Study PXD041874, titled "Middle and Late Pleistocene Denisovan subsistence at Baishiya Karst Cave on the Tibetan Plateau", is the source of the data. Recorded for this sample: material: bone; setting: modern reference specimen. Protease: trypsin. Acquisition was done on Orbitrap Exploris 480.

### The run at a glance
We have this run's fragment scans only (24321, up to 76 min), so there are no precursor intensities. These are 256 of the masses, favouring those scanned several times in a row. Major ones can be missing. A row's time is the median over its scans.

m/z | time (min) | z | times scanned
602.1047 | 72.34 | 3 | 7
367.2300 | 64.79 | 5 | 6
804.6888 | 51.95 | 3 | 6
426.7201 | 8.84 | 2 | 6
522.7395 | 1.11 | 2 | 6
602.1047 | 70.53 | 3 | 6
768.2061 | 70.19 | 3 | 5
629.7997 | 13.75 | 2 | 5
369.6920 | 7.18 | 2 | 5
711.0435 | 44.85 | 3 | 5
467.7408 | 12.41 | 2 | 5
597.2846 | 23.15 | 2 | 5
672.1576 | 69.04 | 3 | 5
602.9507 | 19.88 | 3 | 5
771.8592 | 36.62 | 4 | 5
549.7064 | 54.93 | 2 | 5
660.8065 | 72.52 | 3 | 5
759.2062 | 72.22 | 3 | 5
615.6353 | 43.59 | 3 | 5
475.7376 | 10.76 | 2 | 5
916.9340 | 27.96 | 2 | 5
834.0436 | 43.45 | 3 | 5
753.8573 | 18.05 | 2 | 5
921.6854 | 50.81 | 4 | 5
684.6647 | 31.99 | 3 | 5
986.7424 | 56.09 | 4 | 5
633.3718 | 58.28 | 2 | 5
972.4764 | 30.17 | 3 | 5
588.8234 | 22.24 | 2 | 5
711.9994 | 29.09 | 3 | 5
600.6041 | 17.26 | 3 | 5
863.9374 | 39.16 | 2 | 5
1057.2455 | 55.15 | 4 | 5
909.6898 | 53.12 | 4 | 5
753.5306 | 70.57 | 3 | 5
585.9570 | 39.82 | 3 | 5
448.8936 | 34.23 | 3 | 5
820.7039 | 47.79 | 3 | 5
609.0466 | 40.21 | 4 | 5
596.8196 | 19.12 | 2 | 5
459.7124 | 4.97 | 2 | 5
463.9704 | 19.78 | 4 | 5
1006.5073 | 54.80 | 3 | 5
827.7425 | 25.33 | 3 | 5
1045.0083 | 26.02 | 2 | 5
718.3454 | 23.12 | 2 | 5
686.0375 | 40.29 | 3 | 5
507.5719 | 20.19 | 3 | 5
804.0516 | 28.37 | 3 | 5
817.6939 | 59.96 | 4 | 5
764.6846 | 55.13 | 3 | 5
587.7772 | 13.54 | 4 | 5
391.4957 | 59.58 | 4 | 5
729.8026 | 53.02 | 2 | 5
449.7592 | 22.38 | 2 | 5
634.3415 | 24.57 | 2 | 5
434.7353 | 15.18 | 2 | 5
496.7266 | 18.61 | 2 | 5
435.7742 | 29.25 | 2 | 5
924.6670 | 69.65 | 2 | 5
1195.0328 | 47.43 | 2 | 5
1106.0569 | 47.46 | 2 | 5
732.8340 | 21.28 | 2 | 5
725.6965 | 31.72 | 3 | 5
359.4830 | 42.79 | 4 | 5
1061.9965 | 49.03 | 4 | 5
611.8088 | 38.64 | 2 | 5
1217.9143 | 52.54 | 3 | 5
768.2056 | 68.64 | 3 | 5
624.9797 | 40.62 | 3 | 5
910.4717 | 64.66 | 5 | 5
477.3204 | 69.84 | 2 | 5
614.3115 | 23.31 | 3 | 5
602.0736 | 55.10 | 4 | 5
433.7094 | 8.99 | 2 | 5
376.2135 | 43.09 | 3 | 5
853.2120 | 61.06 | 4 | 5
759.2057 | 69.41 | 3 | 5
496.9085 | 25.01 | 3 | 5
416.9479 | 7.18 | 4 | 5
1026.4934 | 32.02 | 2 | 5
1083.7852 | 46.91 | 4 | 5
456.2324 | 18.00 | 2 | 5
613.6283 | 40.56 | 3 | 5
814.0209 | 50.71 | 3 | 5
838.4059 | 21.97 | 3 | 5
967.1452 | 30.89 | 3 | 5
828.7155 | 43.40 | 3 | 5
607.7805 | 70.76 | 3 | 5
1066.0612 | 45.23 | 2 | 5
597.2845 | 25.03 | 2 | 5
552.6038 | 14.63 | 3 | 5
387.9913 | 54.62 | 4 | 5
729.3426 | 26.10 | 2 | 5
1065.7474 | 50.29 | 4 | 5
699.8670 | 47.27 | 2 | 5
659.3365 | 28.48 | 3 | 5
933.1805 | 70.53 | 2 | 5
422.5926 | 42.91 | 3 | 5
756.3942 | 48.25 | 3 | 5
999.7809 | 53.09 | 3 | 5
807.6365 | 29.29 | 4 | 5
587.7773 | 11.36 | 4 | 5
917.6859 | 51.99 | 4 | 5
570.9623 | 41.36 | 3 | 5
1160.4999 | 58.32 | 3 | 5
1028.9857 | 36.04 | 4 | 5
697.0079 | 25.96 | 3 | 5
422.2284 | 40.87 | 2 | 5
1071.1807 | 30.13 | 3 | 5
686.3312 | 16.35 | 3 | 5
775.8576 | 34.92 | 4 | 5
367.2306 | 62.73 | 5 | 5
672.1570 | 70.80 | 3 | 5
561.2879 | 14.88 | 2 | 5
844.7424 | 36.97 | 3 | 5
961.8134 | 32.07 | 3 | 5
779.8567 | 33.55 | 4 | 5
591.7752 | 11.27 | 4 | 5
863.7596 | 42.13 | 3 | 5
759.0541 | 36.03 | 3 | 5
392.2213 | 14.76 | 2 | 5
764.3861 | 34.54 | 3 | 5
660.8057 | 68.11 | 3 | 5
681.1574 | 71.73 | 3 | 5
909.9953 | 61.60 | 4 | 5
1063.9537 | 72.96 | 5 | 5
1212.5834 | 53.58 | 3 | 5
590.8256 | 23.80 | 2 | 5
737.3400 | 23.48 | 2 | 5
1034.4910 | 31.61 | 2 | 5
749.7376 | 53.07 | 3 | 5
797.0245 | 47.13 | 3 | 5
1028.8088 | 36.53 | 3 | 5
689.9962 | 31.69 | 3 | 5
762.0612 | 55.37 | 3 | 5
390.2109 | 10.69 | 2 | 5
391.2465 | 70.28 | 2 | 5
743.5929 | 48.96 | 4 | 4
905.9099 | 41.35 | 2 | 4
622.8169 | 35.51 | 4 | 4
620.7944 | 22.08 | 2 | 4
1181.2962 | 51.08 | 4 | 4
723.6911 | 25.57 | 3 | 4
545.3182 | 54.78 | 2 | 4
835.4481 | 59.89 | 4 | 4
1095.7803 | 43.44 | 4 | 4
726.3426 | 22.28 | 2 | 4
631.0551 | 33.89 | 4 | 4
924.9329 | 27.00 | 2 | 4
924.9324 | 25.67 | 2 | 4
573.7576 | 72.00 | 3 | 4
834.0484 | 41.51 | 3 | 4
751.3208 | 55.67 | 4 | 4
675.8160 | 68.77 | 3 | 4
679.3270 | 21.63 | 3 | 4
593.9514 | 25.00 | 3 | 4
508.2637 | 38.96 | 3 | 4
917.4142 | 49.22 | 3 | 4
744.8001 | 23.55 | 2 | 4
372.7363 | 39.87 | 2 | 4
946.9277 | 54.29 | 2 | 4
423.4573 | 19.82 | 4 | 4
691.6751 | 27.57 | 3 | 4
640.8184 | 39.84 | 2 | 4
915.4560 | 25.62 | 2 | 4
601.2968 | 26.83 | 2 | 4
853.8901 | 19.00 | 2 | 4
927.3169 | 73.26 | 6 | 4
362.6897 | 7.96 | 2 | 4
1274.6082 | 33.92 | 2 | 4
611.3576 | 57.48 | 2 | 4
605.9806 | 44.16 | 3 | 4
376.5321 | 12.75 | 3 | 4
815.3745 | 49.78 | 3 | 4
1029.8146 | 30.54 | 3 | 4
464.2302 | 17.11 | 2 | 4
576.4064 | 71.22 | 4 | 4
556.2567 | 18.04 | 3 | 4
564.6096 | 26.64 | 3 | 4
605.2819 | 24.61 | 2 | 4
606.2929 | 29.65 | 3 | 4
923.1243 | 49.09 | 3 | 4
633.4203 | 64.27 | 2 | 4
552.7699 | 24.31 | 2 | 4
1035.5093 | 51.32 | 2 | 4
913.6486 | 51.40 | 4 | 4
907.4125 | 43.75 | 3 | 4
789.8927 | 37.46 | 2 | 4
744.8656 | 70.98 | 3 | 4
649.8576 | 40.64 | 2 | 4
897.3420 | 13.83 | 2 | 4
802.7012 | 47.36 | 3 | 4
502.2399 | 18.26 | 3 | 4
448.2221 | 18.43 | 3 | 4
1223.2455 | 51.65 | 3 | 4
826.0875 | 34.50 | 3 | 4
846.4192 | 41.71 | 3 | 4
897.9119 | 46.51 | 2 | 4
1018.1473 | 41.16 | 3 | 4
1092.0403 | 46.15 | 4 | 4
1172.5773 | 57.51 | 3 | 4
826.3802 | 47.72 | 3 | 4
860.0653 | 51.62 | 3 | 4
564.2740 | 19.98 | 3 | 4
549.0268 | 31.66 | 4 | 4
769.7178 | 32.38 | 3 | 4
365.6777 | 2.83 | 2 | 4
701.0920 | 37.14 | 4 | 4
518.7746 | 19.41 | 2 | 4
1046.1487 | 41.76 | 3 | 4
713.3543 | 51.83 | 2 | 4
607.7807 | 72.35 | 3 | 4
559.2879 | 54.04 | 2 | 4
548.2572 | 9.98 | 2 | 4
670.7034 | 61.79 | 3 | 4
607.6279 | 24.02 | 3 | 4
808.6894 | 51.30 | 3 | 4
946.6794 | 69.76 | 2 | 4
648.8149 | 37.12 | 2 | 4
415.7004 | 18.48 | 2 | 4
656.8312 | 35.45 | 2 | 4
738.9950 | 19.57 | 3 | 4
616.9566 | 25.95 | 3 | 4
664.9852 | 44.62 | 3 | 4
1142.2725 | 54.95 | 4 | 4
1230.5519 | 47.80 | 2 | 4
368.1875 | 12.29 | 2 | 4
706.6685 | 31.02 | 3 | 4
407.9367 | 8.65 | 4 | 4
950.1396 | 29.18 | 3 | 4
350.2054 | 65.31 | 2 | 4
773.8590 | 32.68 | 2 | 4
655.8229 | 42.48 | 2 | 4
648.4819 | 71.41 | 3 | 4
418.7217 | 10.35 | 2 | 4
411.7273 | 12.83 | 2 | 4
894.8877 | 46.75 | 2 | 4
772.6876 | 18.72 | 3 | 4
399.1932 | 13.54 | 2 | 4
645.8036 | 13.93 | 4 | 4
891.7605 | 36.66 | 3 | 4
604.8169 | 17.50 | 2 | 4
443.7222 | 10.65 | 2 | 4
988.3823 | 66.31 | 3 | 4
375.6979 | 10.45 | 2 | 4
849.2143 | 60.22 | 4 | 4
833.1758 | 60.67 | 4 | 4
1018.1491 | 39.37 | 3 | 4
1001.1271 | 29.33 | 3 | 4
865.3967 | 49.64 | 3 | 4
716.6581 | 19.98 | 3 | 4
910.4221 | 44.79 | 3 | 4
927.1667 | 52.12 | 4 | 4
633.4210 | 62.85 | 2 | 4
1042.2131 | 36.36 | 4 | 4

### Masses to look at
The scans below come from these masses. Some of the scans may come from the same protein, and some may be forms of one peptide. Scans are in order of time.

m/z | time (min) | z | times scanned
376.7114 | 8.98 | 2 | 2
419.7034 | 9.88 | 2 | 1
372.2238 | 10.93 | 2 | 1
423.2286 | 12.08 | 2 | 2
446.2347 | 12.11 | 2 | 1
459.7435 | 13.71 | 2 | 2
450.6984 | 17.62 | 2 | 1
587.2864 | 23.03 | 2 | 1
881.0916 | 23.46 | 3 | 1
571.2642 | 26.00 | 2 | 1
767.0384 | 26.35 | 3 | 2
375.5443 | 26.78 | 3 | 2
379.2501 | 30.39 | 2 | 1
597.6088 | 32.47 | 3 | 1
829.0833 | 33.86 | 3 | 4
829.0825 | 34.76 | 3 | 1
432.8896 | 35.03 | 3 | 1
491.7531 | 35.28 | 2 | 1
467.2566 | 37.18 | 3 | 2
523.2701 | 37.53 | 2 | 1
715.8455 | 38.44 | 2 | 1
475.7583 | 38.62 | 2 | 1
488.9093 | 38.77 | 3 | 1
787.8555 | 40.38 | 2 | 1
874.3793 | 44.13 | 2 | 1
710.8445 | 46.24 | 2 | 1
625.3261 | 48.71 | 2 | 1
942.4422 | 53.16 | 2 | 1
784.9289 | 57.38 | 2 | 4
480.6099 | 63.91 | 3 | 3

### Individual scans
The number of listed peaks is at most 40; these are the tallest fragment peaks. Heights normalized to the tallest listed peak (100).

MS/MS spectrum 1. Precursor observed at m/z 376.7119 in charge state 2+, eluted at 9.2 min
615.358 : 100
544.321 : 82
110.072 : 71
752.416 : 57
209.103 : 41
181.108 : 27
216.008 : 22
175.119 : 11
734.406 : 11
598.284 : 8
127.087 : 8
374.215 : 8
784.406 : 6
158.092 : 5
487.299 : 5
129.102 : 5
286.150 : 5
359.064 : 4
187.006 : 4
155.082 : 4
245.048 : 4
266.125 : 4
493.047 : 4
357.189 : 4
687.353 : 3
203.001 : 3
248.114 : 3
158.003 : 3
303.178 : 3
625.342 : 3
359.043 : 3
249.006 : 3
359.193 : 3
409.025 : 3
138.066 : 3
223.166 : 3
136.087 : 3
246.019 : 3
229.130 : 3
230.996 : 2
What each peak is: y1 +R at 175.119, y2 +Q at 303.178, y4 +AL at 487.299, y6 +GA at 615.358, b3 +HGA at 266.125, y1-NH3 at 158.092, y2-NH3 at 286.150, b3-H2O at 248.114, p at 752.416, Imm-H at 110.072
Rank 1: HGAALQR, 0.35 / HQIAGAR, 0.25 / none of these, 0.40

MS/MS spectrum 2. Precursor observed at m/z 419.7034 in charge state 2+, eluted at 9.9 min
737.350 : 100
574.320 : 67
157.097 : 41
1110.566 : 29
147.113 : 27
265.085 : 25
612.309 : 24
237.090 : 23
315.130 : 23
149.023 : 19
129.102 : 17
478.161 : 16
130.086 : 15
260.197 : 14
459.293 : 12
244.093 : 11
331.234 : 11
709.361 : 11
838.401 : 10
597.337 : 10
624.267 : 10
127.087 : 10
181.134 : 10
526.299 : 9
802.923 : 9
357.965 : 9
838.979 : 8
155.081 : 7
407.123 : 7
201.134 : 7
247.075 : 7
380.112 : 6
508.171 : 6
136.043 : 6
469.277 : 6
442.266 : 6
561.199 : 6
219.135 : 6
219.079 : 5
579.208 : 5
What each peak is: y1 +K at 147.113, y2 +L at 260.197, y3 +A at 331.234, y4 +Q at 459.293, y5 +D at 574.320, y6 +M(+31.99) at 737.350, b2 +TM(+31.99) at 265.085, b3 +D at 380.112, b4 +Q at 508.171, b5 +A at 579.208, y1-H2O at 129.102, y1-NH3 at 130.086, y4-NH3 at 442.266, b2-H2O at 247.075, b5-H2O at 561.199, a2 at 237.090, p at 838.401, internal DQ at 244.093, internal DQA at 315.130, internal M(+31.99)DQ at 407.123, internal M(+31.99)DQA at 478.161
Rank 1: TM(+31.99)DQALK, 0.90

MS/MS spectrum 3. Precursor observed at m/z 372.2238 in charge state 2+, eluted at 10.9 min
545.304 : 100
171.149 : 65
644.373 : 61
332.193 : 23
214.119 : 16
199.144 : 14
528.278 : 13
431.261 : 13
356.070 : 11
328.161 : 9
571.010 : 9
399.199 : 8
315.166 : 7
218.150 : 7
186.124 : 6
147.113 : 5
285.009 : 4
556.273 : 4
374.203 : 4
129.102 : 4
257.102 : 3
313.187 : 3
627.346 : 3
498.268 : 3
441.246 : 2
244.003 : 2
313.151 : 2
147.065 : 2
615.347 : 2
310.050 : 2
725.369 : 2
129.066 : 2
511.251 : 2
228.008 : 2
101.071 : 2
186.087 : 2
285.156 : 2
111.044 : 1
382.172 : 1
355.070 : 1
What each peak is: y1 +K at 147.113, y2 +A at 218.150, y3 +N at 332.193, y4 +V at 431.261, y5 +N at 545.304, y6 +V at 644.373, b2 +VV at 199.144, b3 +N at 313.187, y1-H2O at 129.102, y3-NH3 at 315.166, y5-NH3 at 528.278, y6-NH3 at 627.346, a2 at 171.149, internal NA at 186.087, internal VN-CO at 186.124, internal VN at 214.119, internal VNA at 285.156, internal NVN at 328.161, internal NVNA at 399.199
Rank 1: VVNVNAK, 0.99

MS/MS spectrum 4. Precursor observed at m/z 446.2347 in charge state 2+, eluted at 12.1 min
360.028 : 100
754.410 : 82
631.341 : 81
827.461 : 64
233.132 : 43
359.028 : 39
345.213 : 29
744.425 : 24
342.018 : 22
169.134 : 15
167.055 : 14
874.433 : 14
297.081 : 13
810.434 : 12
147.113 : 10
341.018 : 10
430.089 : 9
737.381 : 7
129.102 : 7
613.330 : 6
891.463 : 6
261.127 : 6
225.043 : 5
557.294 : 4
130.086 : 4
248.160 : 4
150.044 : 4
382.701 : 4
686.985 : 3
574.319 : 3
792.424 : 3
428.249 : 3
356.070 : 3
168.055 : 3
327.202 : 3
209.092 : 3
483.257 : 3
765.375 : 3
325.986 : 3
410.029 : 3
What each peak is: y1 +K at 147.113, y2 +T at 248.160, y3 +P at 345.213, y5 +QT at 574.319, y6 +G at 631.341, y7 +L at 744.425, b2 +M(+15.99)L at 261.127, y1-H2O at 129.102, y1-NH3 at 130.086, y3-H2O at 327.202, y4-H2O at 428.249, y5-NH3 at 557.294, y6-H2O at 613.330, b5-CH4SO at 483.257, a2 at 233.132, p at 891.463
Rank 1: M(+15.99)LGQTPTK, 0.99

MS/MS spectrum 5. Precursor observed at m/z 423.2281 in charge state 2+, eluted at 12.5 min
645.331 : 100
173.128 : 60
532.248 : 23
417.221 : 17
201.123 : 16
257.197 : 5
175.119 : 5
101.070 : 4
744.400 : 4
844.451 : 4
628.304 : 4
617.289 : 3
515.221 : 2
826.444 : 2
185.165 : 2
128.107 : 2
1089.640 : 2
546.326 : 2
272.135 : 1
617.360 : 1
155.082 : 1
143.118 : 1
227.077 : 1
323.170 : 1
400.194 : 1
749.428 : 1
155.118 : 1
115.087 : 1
What each peak is: y1 +R at 175.119, y3 +QN at 417.221, y4 +D at 532.248, y5 +I at 645.331, y5++ at 323.170, y6 +V at 744.400, b2 +TV at 201.123, y2-NH3 at 272.135, y3-NH3 at 400.194, y4-NH3 at 515.221, y5-NH3 at 628.304, a2 at 173.128, Imm-Q at 101.070
Rank 1: TVIDQNR, 0.99

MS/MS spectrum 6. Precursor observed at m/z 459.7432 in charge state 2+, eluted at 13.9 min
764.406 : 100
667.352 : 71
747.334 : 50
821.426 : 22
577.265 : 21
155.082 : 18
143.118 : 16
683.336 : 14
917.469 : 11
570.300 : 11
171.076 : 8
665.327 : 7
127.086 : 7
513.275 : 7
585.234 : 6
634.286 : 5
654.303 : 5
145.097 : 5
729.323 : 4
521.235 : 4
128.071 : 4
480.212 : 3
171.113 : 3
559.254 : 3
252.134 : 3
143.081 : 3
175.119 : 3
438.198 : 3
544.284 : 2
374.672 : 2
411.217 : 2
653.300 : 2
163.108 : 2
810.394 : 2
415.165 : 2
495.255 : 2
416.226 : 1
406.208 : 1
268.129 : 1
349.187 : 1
What each peak is: y1 +R at 175.119, y4 +SGP at 416.226, y5 +P at 513.275, y6 +G at 570.300, y7 +P at 667.352, y8 +P at 764.406, y9 +G at 821.426, y9++ at 411.217, b2 +PG at 155.082, b3 +P at 252.134, b4 +P at 349.187, b5 +G at 406.208, a2 at 127.086
Rank 1: PGPPGPSGPR, 0.50 / PGPPGSPGPR, 0.45

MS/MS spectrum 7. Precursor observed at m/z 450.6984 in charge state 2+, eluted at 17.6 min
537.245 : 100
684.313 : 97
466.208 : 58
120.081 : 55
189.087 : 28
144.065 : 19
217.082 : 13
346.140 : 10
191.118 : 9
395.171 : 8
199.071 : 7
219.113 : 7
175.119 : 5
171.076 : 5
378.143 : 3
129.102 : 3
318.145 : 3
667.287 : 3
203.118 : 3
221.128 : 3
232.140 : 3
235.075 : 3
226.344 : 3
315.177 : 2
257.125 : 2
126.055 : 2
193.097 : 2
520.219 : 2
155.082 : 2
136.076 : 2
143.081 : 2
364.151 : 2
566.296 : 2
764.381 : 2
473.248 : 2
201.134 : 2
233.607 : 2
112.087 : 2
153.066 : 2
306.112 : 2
What each peak is: y1 +R at 175.119, y2 +G at 232.140, y3 +M(+31.99) at 395.171, y4 +A at 466.208, y4++ at 233.607, y5 +A at 537.245, y6 +F at 684.313, b2 +DT at 217.082, b3 +F at 364.151, y3-NH3 at 378.143, y5-NH3 at 520.219, y6-NH3 at 667.287, b2-H2O at 199.071, b3-H2O at 346.140, a2 at 189.087, internal AA at 143.081, internal FA-CO at 191.118, internal FA at 219.113, internal AM(+31.99) at 235.075, internal AAM(+31.99) at 306.112, Imm-R-NH3 at 112.087, Imm-F at 120.081
Rank 1: DTFAAM(+31.99)GR, 0.90

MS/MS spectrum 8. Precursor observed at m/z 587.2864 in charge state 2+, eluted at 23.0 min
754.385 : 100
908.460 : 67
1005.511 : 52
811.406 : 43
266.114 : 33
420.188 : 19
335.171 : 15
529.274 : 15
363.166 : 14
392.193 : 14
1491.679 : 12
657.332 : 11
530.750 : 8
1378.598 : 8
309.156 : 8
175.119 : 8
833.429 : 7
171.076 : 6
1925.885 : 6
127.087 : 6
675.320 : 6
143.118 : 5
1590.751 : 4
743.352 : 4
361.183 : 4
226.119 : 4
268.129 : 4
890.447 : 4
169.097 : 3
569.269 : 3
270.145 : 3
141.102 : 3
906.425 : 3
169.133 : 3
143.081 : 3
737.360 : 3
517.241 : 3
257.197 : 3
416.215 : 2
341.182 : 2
What each peak is: y1 +R at 175.119, y3 +GE at 361.183, y5 +AP at 529.274, y7 +AG at 657.332, y8 +P at 754.385, y9 +G at 811.406, b4 at 363.166, b5 +G at 420.188, b6 +P at 517.241, y6-NH3 at 569.269, y8-NH3 at 737.360, a4 at 335.171, a5 at 392.193, internal PA-CO at 141.102, internal PA at 169.097, internal GPA at 226.119
Rank 1: TGFGGPAGAPGER, 0.98

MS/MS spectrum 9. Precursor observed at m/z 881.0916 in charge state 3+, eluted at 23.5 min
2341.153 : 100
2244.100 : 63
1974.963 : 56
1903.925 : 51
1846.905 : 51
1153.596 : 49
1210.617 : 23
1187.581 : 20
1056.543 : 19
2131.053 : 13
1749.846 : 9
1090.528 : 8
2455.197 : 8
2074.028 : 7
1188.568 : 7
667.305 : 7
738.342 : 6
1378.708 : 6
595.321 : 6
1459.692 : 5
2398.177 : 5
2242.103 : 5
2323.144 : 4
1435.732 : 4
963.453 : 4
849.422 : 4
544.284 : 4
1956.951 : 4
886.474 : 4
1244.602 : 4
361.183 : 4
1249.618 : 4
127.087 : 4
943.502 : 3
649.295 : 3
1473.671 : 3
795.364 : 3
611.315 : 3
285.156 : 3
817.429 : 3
What each peak is: y3 +GER at 361.183, y8 at 886.474, y9 +G at 943.502, y10 +P(+15.99) at 1056.543, y11 +P at 1153.596, y12 +G at 1210.617, y14 +PA at 1378.708, y15 +G at 1435.732, y20 at 1846.905, y21 +G at 1903.925, y22 +A at 1974.963, y23 +V at 2074.028, y24 +G at 2131.053, y25 +P(+15.99) at 2244.100, y26 +P at 2341.153, y27 +G at 2398.177, y28 +G at 2455.197, b8 at 667.305, b9 +A at 738.342, b10 +G at 795.364, y22-H2O at 1956.951, y26-H2O at 2323.144, b8-H2O at 649.295, internal QGV at 285.156
Rank 1: GEGGPP(+15.99)GVAGP(+15.99)P(+15.99)GGAGPAGPP(+15.99)GP(+15.99)QGVKGER, 0.70 / none of these, 0.30

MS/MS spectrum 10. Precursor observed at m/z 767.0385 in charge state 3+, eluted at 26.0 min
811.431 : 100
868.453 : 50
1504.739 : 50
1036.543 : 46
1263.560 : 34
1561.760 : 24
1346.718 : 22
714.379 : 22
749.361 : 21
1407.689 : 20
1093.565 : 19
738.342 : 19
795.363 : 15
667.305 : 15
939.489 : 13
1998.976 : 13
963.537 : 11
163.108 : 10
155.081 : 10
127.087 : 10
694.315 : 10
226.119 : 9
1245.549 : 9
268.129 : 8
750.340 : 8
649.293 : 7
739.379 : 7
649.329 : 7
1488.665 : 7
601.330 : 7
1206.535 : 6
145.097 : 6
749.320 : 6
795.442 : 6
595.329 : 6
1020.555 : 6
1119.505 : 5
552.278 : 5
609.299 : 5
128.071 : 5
What each peak is: y6 at 601.330, y7 +P(+15.99) at 714.379, y8 +P at 811.431, y9 +G at 868.453, y10 +A at 939.489, y11 +P at 1036.543, y12 +G at 1093.565, y17 at 1504.739, y18 +G at 1561.760, y23 at 1998.976, b8 at 667.305, b9 +A at 738.342, b10 +G at 795.363, b15 at 1206.535, b16 +G at 1263.560, b19 +PAG at 1488.665, b8-H2O at 649.293, b16-H2O at 1245.549, internal GP-CO at 127.087, internal GP at 155.081, internal AGP at 226.119, internal GPP(+15.99) at 268.129
Rank 1: GEGGPP(+15.99)GVAGP(+15.99)P(+15.99)GGAGPAGPP(+15.99)GP(+15.99)QGVK, 0.35 / none of these, 0.65

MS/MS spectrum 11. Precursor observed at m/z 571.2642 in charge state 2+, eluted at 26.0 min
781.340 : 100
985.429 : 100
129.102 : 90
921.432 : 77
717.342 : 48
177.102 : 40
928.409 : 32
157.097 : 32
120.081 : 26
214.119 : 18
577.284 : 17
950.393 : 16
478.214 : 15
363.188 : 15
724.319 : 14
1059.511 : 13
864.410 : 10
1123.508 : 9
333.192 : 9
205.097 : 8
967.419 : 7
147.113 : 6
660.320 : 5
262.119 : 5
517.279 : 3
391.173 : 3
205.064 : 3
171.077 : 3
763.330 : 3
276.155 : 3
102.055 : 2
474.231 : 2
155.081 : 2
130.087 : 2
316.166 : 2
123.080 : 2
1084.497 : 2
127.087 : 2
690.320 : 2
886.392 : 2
What each peak is: y1 +K at 147.113, y2 +E at 276.155, y3 +S at 363.188, y4 +D at 478.214, y5 +V at 577.284, y6 +M(+15.99) at 724.319, y7 +G at 781.340, y7++ at 391.173, y8 +F at 928.409, y9 +G at 985.429, y10 +V at 1084.497, b2 +GV at 157.097, b3 +G at 214.119, y1-NH3 at 130.087, y6-CH4SO at 660.320, y7-CH4SO at 717.342, y7-H2O at 763.330, y8-CH4SO at 864.410, y9-CH4SO at 921.432, y9-H2O at 967.419, a2 at 129.102, internal GF-CO at 177.102, internal GM(+15.99) at 205.064, internal GF at 205.097, internal GFG at 262.119, Imm-E at 102.055, Imm-F at 120.081
Rank 1: GVGFGM(+15.99)VDSEK, 0.99

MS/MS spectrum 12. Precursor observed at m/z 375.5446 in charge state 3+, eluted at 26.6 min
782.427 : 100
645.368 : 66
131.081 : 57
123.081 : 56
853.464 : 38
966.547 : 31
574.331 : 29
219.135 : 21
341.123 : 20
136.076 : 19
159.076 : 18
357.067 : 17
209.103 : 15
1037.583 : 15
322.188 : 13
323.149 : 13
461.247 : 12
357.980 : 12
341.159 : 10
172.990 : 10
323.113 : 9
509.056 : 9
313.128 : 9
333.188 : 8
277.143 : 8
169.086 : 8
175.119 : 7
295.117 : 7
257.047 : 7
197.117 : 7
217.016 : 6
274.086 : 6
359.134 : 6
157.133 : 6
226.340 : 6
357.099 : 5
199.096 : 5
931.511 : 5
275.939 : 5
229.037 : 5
What each peak is: y1 +R at 175.119, y3 +SA at 333.188, y4 +Q at 461.247, y5 +L at 574.331, y6 +A at 645.368, y7 +H at 782.427, y8 +A at 853.464, y9 +L at 966.547, y10 +A at 1037.583, b2 +SA at 159.076, a2 at 131.081, internal AH at 209.103, internal LAH at 322.188
Rank 1: SALAHALQSAR, 0.99

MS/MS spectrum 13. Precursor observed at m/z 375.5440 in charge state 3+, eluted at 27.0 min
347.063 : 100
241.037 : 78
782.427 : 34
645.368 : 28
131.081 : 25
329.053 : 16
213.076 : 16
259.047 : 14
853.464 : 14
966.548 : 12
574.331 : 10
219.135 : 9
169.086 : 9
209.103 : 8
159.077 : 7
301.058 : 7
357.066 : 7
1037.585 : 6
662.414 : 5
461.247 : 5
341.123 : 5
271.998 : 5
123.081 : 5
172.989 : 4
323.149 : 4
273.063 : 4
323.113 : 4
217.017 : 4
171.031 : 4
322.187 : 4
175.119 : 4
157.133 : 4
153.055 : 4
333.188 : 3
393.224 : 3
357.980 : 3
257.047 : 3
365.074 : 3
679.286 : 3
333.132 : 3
Same precursor as scan 12 and at about the same time. Recurring here: scan 12's y3, y4, y5, y6, y7, y8, y9 and y10.
What each peak is: y1 +R at 175.119, y3 +SA at 333.188, y4 +Q at 461.247, y5 +L at 574.331, y6 +A at 645.368, y7 +H at 782.427, y8 +A at 853.464, y9 +L at 966.548, y10 +A at 1037.585, b2 +SA at 159.077, a2 at 131.081, internal LAH at 322.187, internal ALAH at 393.224
Rank 1: SALAHALQSAR, 0.99

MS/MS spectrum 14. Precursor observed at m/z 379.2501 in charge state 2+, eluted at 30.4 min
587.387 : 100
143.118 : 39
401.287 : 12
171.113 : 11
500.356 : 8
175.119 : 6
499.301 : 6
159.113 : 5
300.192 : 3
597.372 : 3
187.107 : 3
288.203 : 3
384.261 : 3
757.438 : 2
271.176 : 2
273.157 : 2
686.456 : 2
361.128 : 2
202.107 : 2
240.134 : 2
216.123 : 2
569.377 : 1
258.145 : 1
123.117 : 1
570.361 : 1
What each peak is: y1 +R at 175.119, y2 +L at 288.203, y3 +L at 401.287, y4 +V at 500.356, y5 +S at 587.387, y6 +V at 686.456, b2 +AV at 171.113, b3 +S at 258.145, y2-NH3 at 271.176, y3-NH3 at 384.261, y5-H2O at 569.377, y5-NH3 at 570.361, b3-H2O at 240.134, a2 at 143.118, internal VS-CO at 159.113, internal VS at 187.107, internal SVL at 300.192
Rank 1: AVSVLLR, 0.99

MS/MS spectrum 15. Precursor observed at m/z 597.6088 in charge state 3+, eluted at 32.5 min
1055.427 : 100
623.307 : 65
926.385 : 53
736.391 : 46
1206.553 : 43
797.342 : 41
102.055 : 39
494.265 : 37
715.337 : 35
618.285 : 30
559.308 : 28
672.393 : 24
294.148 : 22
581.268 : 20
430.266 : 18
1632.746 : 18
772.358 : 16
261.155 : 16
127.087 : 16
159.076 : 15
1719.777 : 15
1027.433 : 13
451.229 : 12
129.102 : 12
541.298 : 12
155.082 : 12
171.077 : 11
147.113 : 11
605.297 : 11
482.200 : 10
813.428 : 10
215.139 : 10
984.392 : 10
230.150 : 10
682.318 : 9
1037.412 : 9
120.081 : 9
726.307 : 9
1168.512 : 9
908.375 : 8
What each peak is: y1 +K at 147.113, y2 +M(+15.99) at 294.148, y4 +SL at 494.265, y5 +E at 623.307, y6 +I at 736.391, y14 at 1632.746, y15 +S at 1719.777, b2 +AS at 159.076, b5 +GEH at 482.200, b6 +V at 581.268, b7 +T at 682.318, b8 +D at 797.342, b9 +E at 926.385, b10 +E at 1055.427, b11 +I at 1168.512, y1-H2O at 129.102, y2-CH4SO at 230.150, y4-CH4SO at 430.266, y5-CH4SO at 559.308, y5-H2O at 605.297, y6-CH4SO at 672.393, b9-H2O at 908.375, b10-H2O at 1037.412, a10 at 1027.433, Imm-E at 102.055
Rank 1: ASGEHVTDEEIESLM(+15.99)K, 0.50 / ASGEHVTDEELESLM(+15.99)K, 0.50

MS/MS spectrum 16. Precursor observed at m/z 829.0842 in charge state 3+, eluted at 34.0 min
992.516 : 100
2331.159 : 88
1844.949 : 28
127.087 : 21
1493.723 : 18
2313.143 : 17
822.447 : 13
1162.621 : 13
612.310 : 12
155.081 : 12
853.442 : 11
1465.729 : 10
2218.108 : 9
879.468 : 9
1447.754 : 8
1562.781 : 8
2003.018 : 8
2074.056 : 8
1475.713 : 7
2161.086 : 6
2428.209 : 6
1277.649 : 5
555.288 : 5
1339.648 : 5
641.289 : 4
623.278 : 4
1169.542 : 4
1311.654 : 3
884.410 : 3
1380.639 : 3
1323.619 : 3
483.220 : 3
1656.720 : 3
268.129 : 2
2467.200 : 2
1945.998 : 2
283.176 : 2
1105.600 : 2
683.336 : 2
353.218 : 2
What each peak is: y5 at 623.278, y11 at 1169.542, y17 at 1844.949, y18 +T at 1945.998, y19 +G at 2003.018, y23 at 2428.209, b5 at 483.220, b7 +GT at 641.289, b18-H2O++ at 879.468
Rank 1: GNN(+0.98)VPGTPKSLHLTSSLASDSM(+15.99)VR, 0.35 / GN(+0.98)NVPGTPKSLHLTSSLASDSM(+15.99)VR, 0.25 / none of these, 0.40

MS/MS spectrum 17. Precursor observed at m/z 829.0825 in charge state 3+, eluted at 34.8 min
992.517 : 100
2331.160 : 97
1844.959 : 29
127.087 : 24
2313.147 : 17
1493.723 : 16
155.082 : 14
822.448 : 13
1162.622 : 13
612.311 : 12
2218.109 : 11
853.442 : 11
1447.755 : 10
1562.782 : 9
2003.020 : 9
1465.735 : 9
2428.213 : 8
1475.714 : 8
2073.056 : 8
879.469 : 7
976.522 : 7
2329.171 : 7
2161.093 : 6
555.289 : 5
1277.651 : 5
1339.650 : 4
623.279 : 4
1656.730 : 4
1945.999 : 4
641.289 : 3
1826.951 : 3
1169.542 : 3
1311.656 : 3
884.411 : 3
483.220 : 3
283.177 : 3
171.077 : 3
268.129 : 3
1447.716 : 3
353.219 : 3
What each peak is: y5 at 623.279, y11 at 1169.542, y17 at 1844.959, y18 +T at 1945.999, y19 +G at 2003.020, y23 at 2428.213, b5 at 483.220, b7 +GT at 641.289, y17-H2O at 1826.951, b18-H2O++ at 879.469
Rank 1: GNN(+0.98)VPGTPKSLHLTSSLASDSM(+15.99)VR, 0.30 / GN(+0.98)NVPGTPKSLHLTSSLASDSM(+15.99)VR, 0.20 / none of these, 0.50

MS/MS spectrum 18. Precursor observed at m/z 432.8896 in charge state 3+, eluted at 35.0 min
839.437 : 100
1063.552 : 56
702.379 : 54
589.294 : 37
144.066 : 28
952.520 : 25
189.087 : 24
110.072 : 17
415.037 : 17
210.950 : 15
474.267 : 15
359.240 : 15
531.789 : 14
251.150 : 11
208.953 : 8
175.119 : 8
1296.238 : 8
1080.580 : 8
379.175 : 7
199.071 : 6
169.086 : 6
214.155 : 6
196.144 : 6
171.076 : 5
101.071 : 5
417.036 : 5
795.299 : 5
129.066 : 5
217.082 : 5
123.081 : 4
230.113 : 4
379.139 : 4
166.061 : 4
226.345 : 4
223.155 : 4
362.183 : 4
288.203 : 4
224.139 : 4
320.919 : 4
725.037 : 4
What each peak is: y1 +R at 175.119, y2 +I at 288.203, y3 +A at 359.240, y4 +D at 474.267, y5 +D at 589.294, y6 +L at 702.379, y7 +H at 839.437, y8 +L at 952.520, y9 +Q at 1080.580, b2 +DT at 217.082, y9-NH3 at 1063.552, y9-H2O++ at 531.789, b2-H2O at 199.071, a2 at 189.087, internal LH-CO at 223.155, internal TQ at 230.113, internal LH at 251.150, Imm-Q at 101.071, Imm-H at 110.072
Rank 1: DTQLHLDDAIR, 0.35 / DTQLHLDDALR, 0.30 / DTQIHLDDALR, 0.30

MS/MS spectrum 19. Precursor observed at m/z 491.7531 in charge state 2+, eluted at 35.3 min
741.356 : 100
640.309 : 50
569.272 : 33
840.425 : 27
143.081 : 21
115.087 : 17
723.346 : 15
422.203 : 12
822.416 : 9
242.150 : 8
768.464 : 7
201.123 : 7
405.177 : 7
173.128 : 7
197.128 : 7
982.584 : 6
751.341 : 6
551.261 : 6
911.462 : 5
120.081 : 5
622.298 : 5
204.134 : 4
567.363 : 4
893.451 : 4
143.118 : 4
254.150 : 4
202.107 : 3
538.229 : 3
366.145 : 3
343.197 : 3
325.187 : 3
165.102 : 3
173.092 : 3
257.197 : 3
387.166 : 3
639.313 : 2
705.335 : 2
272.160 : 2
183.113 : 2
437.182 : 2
What each peak is: y2 +GK at 204.134, y3 +W(+31.99) at 422.203, y4 +F at 569.272, y5 +A at 640.309, y6 +T at 741.356, y7 +V at 840.425, y8 +A at 911.462, b2 +AA at 143.081, b3 +V at 242.150, b4 +T at 343.197, y3-NH3 at 405.177, y4-H2O at 551.261, y6-H2O at 723.346, y7-H2O at 822.416, y8-H2O at 893.451, b4-H2O at 325.187, a2 at 115.087, internal TA at 173.092, internal VT-CO at 173.128, internal VT-H2O at 183.113, internal VT at 201.123, internal AVT-H2O at 254.150, internal AVT at 272.160, internal FW(+31.99) at 366.145, internal AFW(+31.99) at 437.182, internal TAFW(+31.99) at 538.229, Imm-F at 120.081
Rank 1: AAVTAFW(+31.99)GK, 0.90

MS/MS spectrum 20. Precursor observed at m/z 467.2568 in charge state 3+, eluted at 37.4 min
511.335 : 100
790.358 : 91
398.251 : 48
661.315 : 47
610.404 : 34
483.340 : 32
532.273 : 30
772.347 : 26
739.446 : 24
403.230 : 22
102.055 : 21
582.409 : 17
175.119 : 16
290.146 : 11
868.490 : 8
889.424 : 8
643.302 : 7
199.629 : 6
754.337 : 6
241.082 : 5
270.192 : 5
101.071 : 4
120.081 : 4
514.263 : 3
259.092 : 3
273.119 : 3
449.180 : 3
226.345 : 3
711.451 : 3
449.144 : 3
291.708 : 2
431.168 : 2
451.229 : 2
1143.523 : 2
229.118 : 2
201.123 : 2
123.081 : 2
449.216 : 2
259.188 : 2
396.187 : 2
What each peak is: y1 +R at 175.119, y2 +D at 290.146, y3 +L at 403.230, y4 +E at 532.273, y5 +E at 661.315, y6 +E at 790.358, y7 +V at 889.424, b2 +RI at 270.192, b3 +Q at 398.251, b3++ at 199.629, b4 +L at 511.335, b5 +V at 610.404, b6 +E at 739.446, b7 +E at 868.490, y2-NH3 at 273.119, y4-H2O at 514.263, y5-H2O at 643.302, y6-H2O at 772.347, a4 at 483.340, a5 at 582.409, a6 at 711.451, internal VE-CO at 201.123, internal VE at 229.118, internal EE-H2O at 241.082, internal EE at 259.092, Imm-Q at 101.071, Imm-E at 102.055
Rank 1: RIQLVEEELDR, 0.99

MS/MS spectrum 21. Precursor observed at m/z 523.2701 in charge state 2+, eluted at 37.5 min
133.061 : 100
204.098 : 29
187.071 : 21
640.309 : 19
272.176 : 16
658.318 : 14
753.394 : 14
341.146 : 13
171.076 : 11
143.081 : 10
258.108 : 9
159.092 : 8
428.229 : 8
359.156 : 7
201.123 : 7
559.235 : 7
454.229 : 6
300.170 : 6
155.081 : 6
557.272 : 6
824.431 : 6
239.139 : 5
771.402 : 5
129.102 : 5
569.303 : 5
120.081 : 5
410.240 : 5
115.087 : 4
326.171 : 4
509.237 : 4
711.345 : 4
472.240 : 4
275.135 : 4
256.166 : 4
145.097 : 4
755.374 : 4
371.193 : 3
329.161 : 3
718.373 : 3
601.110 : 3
What each peak is: y1 +N at 133.061, y2 +A at 204.098, y3 +A at 275.135, b2 +WI at 300.170, b3 +Q at 428.229, b4 +E at 557.272, b5 +T at 658.318, b6 +I at 771.402, y2-NH3 at 187.071, y3-NH3 at 258.108, y4-NH3 at 371.193, y5-NH3 at 472.240, b5-H2O at 640.309, b6-H2O at 753.394, b7-H2O at 824.431, a2 at 272.176, internal AA-CO at 115.087, internal AA at 143.081, internal IAA at 256.166, internal QET-H2O at 341.146, internal QET at 359.156, Imm-W at 159.092
Rank 1: WIQETIAAN, 0.99

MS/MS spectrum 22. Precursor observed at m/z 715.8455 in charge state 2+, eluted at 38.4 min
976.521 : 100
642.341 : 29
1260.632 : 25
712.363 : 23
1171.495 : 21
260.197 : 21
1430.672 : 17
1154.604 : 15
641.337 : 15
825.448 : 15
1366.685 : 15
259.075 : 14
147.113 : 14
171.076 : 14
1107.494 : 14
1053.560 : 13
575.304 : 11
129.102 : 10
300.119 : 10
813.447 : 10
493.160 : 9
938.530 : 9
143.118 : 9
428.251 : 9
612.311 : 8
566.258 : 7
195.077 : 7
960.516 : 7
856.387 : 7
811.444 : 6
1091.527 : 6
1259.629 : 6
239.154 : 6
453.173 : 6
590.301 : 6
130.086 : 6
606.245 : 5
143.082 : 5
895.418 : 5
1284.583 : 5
What each peak is: y1 +K at 147.113, y2 +I at 260.197, y5 +AED at 575.304, y6 +H at 712.363, y7 +L at 825.448, y8 +L at 938.530, y9 +D at 1053.560, y10 +T at 1154.604, b4 at 493.160, b5 +L at 606.245, b7 +LH at 856.387, b10 +AED at 1171.495, b11 +I at 1284.583, y1-H2O at 129.102, y1-NH3 at 130.086, b2-H2O at 259.075, b10-CH4SO at 1107.494, internal HAED at 453.173
Rank 1: (+42.01)-SM(+15.99)TDLLHAEDIK, 0.99

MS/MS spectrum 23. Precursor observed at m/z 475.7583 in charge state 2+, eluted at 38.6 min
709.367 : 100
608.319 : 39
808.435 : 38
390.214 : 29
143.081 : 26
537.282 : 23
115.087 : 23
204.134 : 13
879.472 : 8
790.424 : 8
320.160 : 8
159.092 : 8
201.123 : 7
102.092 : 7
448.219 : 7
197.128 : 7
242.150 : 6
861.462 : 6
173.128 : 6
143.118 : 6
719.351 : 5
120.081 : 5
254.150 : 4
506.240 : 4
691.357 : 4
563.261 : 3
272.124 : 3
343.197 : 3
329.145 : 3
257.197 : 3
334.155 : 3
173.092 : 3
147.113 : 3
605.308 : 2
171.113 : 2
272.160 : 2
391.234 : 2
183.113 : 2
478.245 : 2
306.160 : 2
Against scan 19, the neutral mass is about 31.99 Da lighter. Shared peaks include that scan's b2, b3, b4 and y2. Shifted by that mass: that scan's y3 to 390.214, y4 to 537.282, y5 to 608.319, y6 to 709.367, y7 to 808.435.
What each peak is: y1 +K at 147.113, y2 +G at 204.134, y3 +W at 390.214, y4 +F at 537.282, y5 +A at 608.319, y6 +T at 709.367, y7 +V at 808.435, y8 +A at 879.472, b2 +AA at 143.081, b3 +V at 242.150, b4 +T at 343.197, y6-H2O at 691.357, y7-H2O at 790.424, y8-H2O at 861.462, a2 at 115.087, internal AV-CO at 143.118, internal AV at 171.113, internal TA at 173.092, internal VT-CO at 173.128, internal VT-H2O at 183.113, internal VT at 201.123, internal AVT-H2O at 254.150, internal AVT at 272.160, internal FW-CO at 306.160, internal TAF at 320.160, internal FW at 334.155, internal TAFW at 506.240, Imm-F at 120.081, Imm-W at 159.092
Rank 1: AAVTAFWGK, 0.99

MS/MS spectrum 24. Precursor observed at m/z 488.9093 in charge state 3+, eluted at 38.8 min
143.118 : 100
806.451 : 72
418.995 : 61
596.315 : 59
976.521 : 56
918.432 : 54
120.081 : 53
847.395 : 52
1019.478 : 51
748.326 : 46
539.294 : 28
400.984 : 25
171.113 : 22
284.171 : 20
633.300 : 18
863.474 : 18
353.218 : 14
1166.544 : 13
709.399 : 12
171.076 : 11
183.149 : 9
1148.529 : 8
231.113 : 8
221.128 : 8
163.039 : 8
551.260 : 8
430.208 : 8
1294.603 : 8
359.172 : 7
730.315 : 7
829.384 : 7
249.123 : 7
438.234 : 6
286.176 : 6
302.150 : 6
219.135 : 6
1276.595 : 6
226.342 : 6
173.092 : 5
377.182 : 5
What each peak is: y2 +HK at 284.171, y5 +SFD at 633.300, y6 +D at 748.326, y7 +V at 847.395, y8 +A at 918.432, y9 +T at 1019.478, y10 +F at 1166.544, y12 +GA at 1294.603, b2 +AV at 171.113, y6-H2O at 730.315, y7-H2O at 829.384, y10-H2O at 1148.529, y12-H2O at 1276.595, a2 at 143.118, internal TA at 173.092, internal FT-CO at 221.128, internal FT-H2O at 231.113, internal FT at 249.123, internal GAFT at 377.182, Imm-F at 120.081
Rank 1: AVGAFTAVDSFDHK, 0.99

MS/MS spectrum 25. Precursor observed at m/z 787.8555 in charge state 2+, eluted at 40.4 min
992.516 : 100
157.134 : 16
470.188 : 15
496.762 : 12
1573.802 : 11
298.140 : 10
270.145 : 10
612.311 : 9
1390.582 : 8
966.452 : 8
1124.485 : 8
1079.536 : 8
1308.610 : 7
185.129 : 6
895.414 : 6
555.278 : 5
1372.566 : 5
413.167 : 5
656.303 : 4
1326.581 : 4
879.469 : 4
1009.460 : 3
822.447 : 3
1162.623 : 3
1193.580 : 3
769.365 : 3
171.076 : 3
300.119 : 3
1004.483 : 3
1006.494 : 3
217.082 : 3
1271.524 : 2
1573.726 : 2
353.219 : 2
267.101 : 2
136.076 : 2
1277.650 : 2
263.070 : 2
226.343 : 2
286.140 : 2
What each peak is: y2 +M(+15.99)T at 267.101, y12 at 1390.582, b2 +AI at 185.129, b8 at 895.414, b9 +A at 966.452, b10 +L at 1079.536, b11 +N at 1193.580, b12 +D at 1308.610, y12-CH4SO at 1326.581, y12-H2O at 1372.566, a2 at 157.134
Rank 1: AISEELDHALNDM(+15.99)T, 0.85 / none of these, 0.15

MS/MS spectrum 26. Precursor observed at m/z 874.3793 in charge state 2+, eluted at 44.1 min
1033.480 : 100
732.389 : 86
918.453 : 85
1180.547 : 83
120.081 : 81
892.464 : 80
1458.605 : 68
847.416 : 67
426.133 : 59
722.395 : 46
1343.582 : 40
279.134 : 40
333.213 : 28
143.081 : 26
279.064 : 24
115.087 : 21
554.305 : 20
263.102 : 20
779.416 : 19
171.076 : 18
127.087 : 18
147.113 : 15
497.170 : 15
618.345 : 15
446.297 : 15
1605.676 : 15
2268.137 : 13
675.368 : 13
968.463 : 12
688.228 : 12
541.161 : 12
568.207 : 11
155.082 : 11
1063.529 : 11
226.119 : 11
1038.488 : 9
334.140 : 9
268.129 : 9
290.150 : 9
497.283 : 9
What each peak is: y1 +K at 147.113, y3 +SV at 333.213, y4 +I at 446.297, y6 +GD at 618.345, y7 +G at 675.368, y8 +G at 732.389, y9 +D at 847.416, y10 +A at 918.453, y11 +D at 1033.480, y12 +F at 1180.547, y13 +M(+31.99) at 1343.582, y14 +D at 1458.605, y15 +F at 1605.676, b2 +AA at 143.081, b3 +F at 290.150, b5 +DM(+31.99) at 568.207, a2 at 115.087, internal FD at 263.102, internal DM(+31.99) at 279.064, internal AFD at 334.140, internal FDM(+31.99) at 426.133, internal AFDM(+31.99) at 497.170, internal DM(+31.99)FD at 541.161, Imm-F at 120.081
Rank 1: AAFDM(+31.99)FDADGGGDISVK, 0.90

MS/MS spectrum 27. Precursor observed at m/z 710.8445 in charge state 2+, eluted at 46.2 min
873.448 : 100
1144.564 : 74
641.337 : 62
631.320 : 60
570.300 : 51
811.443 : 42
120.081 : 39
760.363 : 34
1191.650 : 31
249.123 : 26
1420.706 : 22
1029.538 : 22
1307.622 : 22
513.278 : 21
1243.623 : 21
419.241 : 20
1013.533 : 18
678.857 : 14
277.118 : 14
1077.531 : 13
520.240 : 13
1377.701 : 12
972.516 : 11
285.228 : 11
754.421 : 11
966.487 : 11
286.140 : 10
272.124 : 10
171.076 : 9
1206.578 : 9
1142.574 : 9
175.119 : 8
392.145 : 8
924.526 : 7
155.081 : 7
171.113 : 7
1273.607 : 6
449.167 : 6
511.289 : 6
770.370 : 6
What each peak is: y1 +R at 175.119, y3 +FP at 419.241, y5 +PD at 631.320, y6 +E at 760.363, y7 +L at 873.448, y8 +V at 972.516, y9 +G at 1029.538, y10 +D at 1144.564, y11 +E at 1273.607, b2 +FE at 277.118, b3 +D at 392.145, b4 +G at 449.167, a2 at 249.123, internal DGV at 272.124, Imm-F at 120.081
Rank 1: FEDGVLEPDFPR, 0.99

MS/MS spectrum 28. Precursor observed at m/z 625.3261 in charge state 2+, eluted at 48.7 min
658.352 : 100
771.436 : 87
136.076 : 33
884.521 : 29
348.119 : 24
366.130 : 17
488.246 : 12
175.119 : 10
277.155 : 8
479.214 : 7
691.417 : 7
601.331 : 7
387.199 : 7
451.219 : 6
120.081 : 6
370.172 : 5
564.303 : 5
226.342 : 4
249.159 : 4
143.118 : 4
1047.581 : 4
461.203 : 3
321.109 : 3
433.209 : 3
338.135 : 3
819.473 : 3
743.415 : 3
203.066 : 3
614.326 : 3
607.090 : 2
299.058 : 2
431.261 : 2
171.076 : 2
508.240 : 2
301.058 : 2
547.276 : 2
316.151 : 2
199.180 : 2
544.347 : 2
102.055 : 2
What each peak is: y1 +R at 175.119, y3 +PD at 387.199, y4 +T at 488.246, y5 +L at 601.331, y6 +G at 658.352, y7 +L at 771.436, y8 +L at 884.521, y9 +Y at 1047.581, b2 +N(+0.98)S at 203.066, b3 +Y at 366.130, b4 +L at 479.214, y3-NH3 at 370.172, b3-H2O at 348.119, b4-H2O at 461.203, a3 at 338.135, a4 at 451.219, internal YL-CO at 249.159, internal YL at 277.155, Imm-Y at 136.076
Rank 1: N(+0.98)SYLLGLTPDR, 0.98

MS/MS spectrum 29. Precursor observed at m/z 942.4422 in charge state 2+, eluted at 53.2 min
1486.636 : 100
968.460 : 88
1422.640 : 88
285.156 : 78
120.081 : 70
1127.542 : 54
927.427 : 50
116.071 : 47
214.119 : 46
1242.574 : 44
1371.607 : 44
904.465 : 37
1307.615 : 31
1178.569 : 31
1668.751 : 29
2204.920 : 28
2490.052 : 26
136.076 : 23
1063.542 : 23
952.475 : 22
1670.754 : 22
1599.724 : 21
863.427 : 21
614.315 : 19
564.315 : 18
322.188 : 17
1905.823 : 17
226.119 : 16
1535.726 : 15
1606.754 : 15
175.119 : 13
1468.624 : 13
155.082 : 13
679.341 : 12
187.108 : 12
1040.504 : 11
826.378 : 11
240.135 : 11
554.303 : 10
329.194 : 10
What each peak is: y1 +R at 175.119, y2 +F at 322.188, y4 +LE at 564.315, y5 +D at 679.341, y6 +M(+15.99) at 826.378, y7 +T at 927.427, y8 +L at 1040.504, y9 +S at 1127.542, y10 +D at 1242.574, y11 +E at 1371.607, y12 +D at 1486.636, y13 +L at 1599.724, y14 +A at 1670.754, b2 +VN at 214.119, b3 +A at 285.156, y7-CH4SO at 863.427, y9-CH4SO at 1063.542, y10-CH4SO at 1178.569, y11-CH4SO at 1307.615, y12-CH4SO at 1422.640, y12-H2O at 1468.624, y13-CH4SO at 1535.726, y14-CH4SO at 1606.754, Imm-F at 120.081
Rank 1: VNALDEDSLTM(+15.99)DLEFR, 0.99

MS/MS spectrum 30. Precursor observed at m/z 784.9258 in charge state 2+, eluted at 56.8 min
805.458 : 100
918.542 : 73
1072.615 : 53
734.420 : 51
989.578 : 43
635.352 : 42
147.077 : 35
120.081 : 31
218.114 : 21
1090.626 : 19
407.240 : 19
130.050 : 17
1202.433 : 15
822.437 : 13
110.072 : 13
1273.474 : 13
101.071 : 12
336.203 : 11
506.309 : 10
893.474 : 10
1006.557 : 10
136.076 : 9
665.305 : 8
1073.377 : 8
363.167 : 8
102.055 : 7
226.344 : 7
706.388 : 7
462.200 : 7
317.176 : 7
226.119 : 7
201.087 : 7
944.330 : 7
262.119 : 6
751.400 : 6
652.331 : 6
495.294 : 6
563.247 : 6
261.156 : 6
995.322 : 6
What each peak is: y1 +Q at 147.077, y2 +A at 218.114, b3 +VVH at 336.203, b4 +A at 407.240, b5 +V at 506.309, b6 +E at 635.352, b7 +V at 734.420, b8 +A at 805.458, b9 +L at 918.542, b10 +A at 989.578, b10++ at 495.294, b11 +T at 1090.626, y1-NH3 at 130.050, y2-NH3 at 201.087, y4-NH3 at 462.200, y5-NH3 at 563.247, b11-H2O at 1072.615, internal FN at 262.119, internal TFN at 363.167, Imm-Q at 101.071, Imm-E at 102.055, Imm-H at 110.072, Imm-F at 120.081
Rank 1: VVHAVEVALATFNAQ, 0.99

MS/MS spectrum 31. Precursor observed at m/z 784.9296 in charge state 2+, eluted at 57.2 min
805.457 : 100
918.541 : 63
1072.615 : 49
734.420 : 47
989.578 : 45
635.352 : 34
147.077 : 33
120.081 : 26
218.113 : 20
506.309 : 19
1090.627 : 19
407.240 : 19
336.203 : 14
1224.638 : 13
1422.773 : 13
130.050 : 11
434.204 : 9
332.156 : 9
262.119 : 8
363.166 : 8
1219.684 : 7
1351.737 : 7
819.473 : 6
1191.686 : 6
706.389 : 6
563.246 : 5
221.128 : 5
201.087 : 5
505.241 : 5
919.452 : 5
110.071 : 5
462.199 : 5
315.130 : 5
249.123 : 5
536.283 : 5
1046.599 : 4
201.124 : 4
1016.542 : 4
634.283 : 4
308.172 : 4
The same precursor as scan 30 and at about the same time. The peaks in common include that scan's b6, b7, b8, b9, b10, b11, y1 and y2.
What each peak is: y1 +Q at 147.077, y2 +A at 218.113, y3 +N at 332.156, b3 +VVH at 336.203, b4 +A at 407.240, b5 +V at 506.309, b6 +E at 635.352, b7 +V at 734.420, b8 +A at 805.457, b9 +L at 918.541, b10 +A at 989.578, b11 +T at 1090.627, b13 +FN at 1351.737, b14 +A at 1422.773, y1-NH3 at 130.050, y2-NH3 at 201.087, y3-NH3 at 315.130, y4-NH3 at 462.199, y5-NH3 at 563.246, y6-NH3 at 634.283, b11-H2O at 1072.615, b12-H2O at 1219.684, internal TF-CO at 221.128, internal TF at 249.123, internal FN at 262.119, internal VHA at 308.172, internal TFN at 363.166, internal ATFN at 434.204, Imm-H at 110.071, Imm-F at 120.081
Rank 1: VVHAVEVALATFNAQ, 0.99

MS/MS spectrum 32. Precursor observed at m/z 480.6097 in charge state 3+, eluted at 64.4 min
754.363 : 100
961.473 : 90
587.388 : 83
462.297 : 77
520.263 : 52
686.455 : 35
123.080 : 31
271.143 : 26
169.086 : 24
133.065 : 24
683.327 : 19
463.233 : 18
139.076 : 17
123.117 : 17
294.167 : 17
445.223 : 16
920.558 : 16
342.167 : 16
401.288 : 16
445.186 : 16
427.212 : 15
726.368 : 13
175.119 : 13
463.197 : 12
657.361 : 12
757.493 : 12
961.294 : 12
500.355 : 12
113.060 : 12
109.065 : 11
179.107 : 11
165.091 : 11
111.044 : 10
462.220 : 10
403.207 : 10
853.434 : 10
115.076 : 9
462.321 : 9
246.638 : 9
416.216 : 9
Relative to scan 14, this peptide measures about 682.32 Da heavier. Recurring here: that scan's y1, y3, y4, y5 and y6. Moved by the same mass: that scan's b2 to 853.434 (b7 here).
What each peak is: y1 +R at 175.119, y3 +LL at 401.288, y4 +V at 500.355, y5 +S at 587.388, y6 +V at 686.455, y7 +A at 757.493, y8 +Y at 920.558, b2 +RH at 294.167, b4 +PE at 520.263, b5 +Y at 683.327, b5++ at 342.167, b6 +A at 754.363, b7 +V at 853.434, b2-NH3++ at 139.076, b8-NH3++ at 462.220, a6 at 726.368
Rank 1: RHPEYAVSVLLR, 0.99

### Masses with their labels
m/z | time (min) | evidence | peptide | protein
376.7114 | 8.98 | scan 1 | HGAALQR (only a guess) | -
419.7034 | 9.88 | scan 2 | TM(+31.99)DQALK | Tropomyosin beta chain (A0A8C6FP88)
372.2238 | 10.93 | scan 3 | VVNVNAK | CASQ1
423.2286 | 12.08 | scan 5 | TVIDQNR | MYL11
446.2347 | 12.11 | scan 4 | M(+15.99)LGQTPTK | TNNC2
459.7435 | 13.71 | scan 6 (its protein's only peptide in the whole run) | PGPPGPSGPR (uncertain) | COL3A1, if the peptide is right (rests on one peptide)
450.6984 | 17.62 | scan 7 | DTFAAM(+31.99)GR | MYL11
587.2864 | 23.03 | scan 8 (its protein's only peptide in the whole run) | TGFGGPAGAPGER | COL6A3 (rests on one peptide)
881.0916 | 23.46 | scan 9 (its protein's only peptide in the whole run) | GEGGPP(+15.99)GVAGP(+15.99)P(+15.99)GGAGPAGPP(+15.99)GP(+15.99)QGVKGER (uncertain) | COL3A1, if the peptide is right (rests on one peptide)
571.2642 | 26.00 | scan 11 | GVGFGM(+15.99)VDSEK | CASQ1
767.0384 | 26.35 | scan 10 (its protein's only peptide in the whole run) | GEGGPP(+15.99)GVAGP(+15.99)P(+15.99)GGAGPAGPP(+15.99)GP(+15.99)QGVK (only a guess) | COL3A1, if the peptide is right (rests on one peptide)
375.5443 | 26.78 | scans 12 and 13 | SALAHALQSAR | Myosin heavy chain 4 (A0A8C6G1E5)
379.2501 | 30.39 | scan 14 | AVSVLLR | ALB of Bos taurus, a contaminant
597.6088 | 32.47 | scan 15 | ASGEHVTDEEIESLM(+15.99)K (I or L uncertain) | TNNC2
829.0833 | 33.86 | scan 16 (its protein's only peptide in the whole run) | GNN(+0.98)VPGTPKSLHLTSSLASDSM(+15.99)VR (only a guess) | INO80, if the peptide is right (rests on one peptide)
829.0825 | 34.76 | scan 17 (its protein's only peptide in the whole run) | GNN(+0.98)VPGTPKSLHLTSSLASDSM(+15.99)VR (only a guess) | INO80, if the peptide is right (rests on one peptide)
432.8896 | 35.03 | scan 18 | DTQLHLDDAIR (I or L uncertain) | Myosin heavy chain 4 (A0A8C6G1E5)
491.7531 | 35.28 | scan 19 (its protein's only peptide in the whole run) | AAVTAFW(+31.99)GK | HBB of Bos taurus (or a close relative), a contaminant (rests on one peptide)
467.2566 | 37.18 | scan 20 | RIQLVEEELDR | TPM1
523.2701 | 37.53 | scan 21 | WIQETIAAN | trypsin (A0A8C5Z4W0)
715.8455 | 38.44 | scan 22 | (+42.01)-SM(+15.99)TDLLHAEDIK | PVALB
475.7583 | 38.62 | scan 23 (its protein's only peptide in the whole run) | AAVTAFWGK | HBB of Bos taurus (or a close relative), a contaminant (rests on one peptide)
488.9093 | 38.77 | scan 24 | AVGAFTAVDSFDHK | PVALB
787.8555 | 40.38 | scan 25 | AISEELDHALNDM(+15.99)T | TPM1
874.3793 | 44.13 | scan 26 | AAFDM(+31.99)FDADGGGDISVK | TNNC2
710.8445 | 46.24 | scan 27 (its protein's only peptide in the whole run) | FEDGVLEPDFPR | VTN (rests on one peptide)
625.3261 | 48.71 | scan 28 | N(+0.98)SYLLGLTPDR | SPP2
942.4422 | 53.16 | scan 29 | VNALDEDSLTM(+15.99)DLEFR | SPP2
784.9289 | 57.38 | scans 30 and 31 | VVHAVEVALATFNAQ | AHSG
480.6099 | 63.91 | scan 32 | RHPEYAVSVLLR | ALB of Bos taurus, a contaminant

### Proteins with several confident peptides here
- Scans 3 and 11: 2 peptides of Calsequestrin (CASQ1, A0A8C6FVT7, Moschus moschiferus). These scans cover residues 49-55 and 103-113 of its 399 residues.
- Scans 4, 15 and 26: 3 peptides of Troponin C, skeletal muscle (TNNC2, A0A8C6FH28, Moschus moschiferus). These scans cover residues 22-38, 46-53 and 122-137 of its 160 residues.
- Scans 5 and 7: 2 peptides of Myosin light chain 11 (MYL11, A0A8C6DKP7, Moschus moschiferus). These scans cover residues 36-42 and 53-60 of its 170 residues.
- Scans 12, 13 and 18: 2 peptides of Myosin heavy chain 4 (A0A8C6G1E5, Moschus moschiferus). These scans cover residues 1333-1343 and 1658-1668 of its 1941 residues.
- Scans 14 and 32: 2 peptides of Albumin (ALB, P02769, Bos taurus), a common contaminant. These scans cover residues 360-371 of its 607 residues.
- Scans 20 and 25: 2 peptides of Tropomyosin 1 (TPM1, A0A8C6DVH7, Moschus moschiferus). These scans cover residues 133-143 and 311-324 of its 326 residues.
- Scans 22 and 24: 2 peptides of Parvalbumin (PVALB, A0A8C6E9W2, Moschus moschiferus). These scans cover residues 2-13 and 15-28 of its 110 residues.
- Scans 28 and 29: 2 peptides of Secreted phosphoprotein 24 (SPP2, A0A8C6FPC4, Moschus moschiferus). These scans cover residues 69-84 and 159-169 of its 207 residues.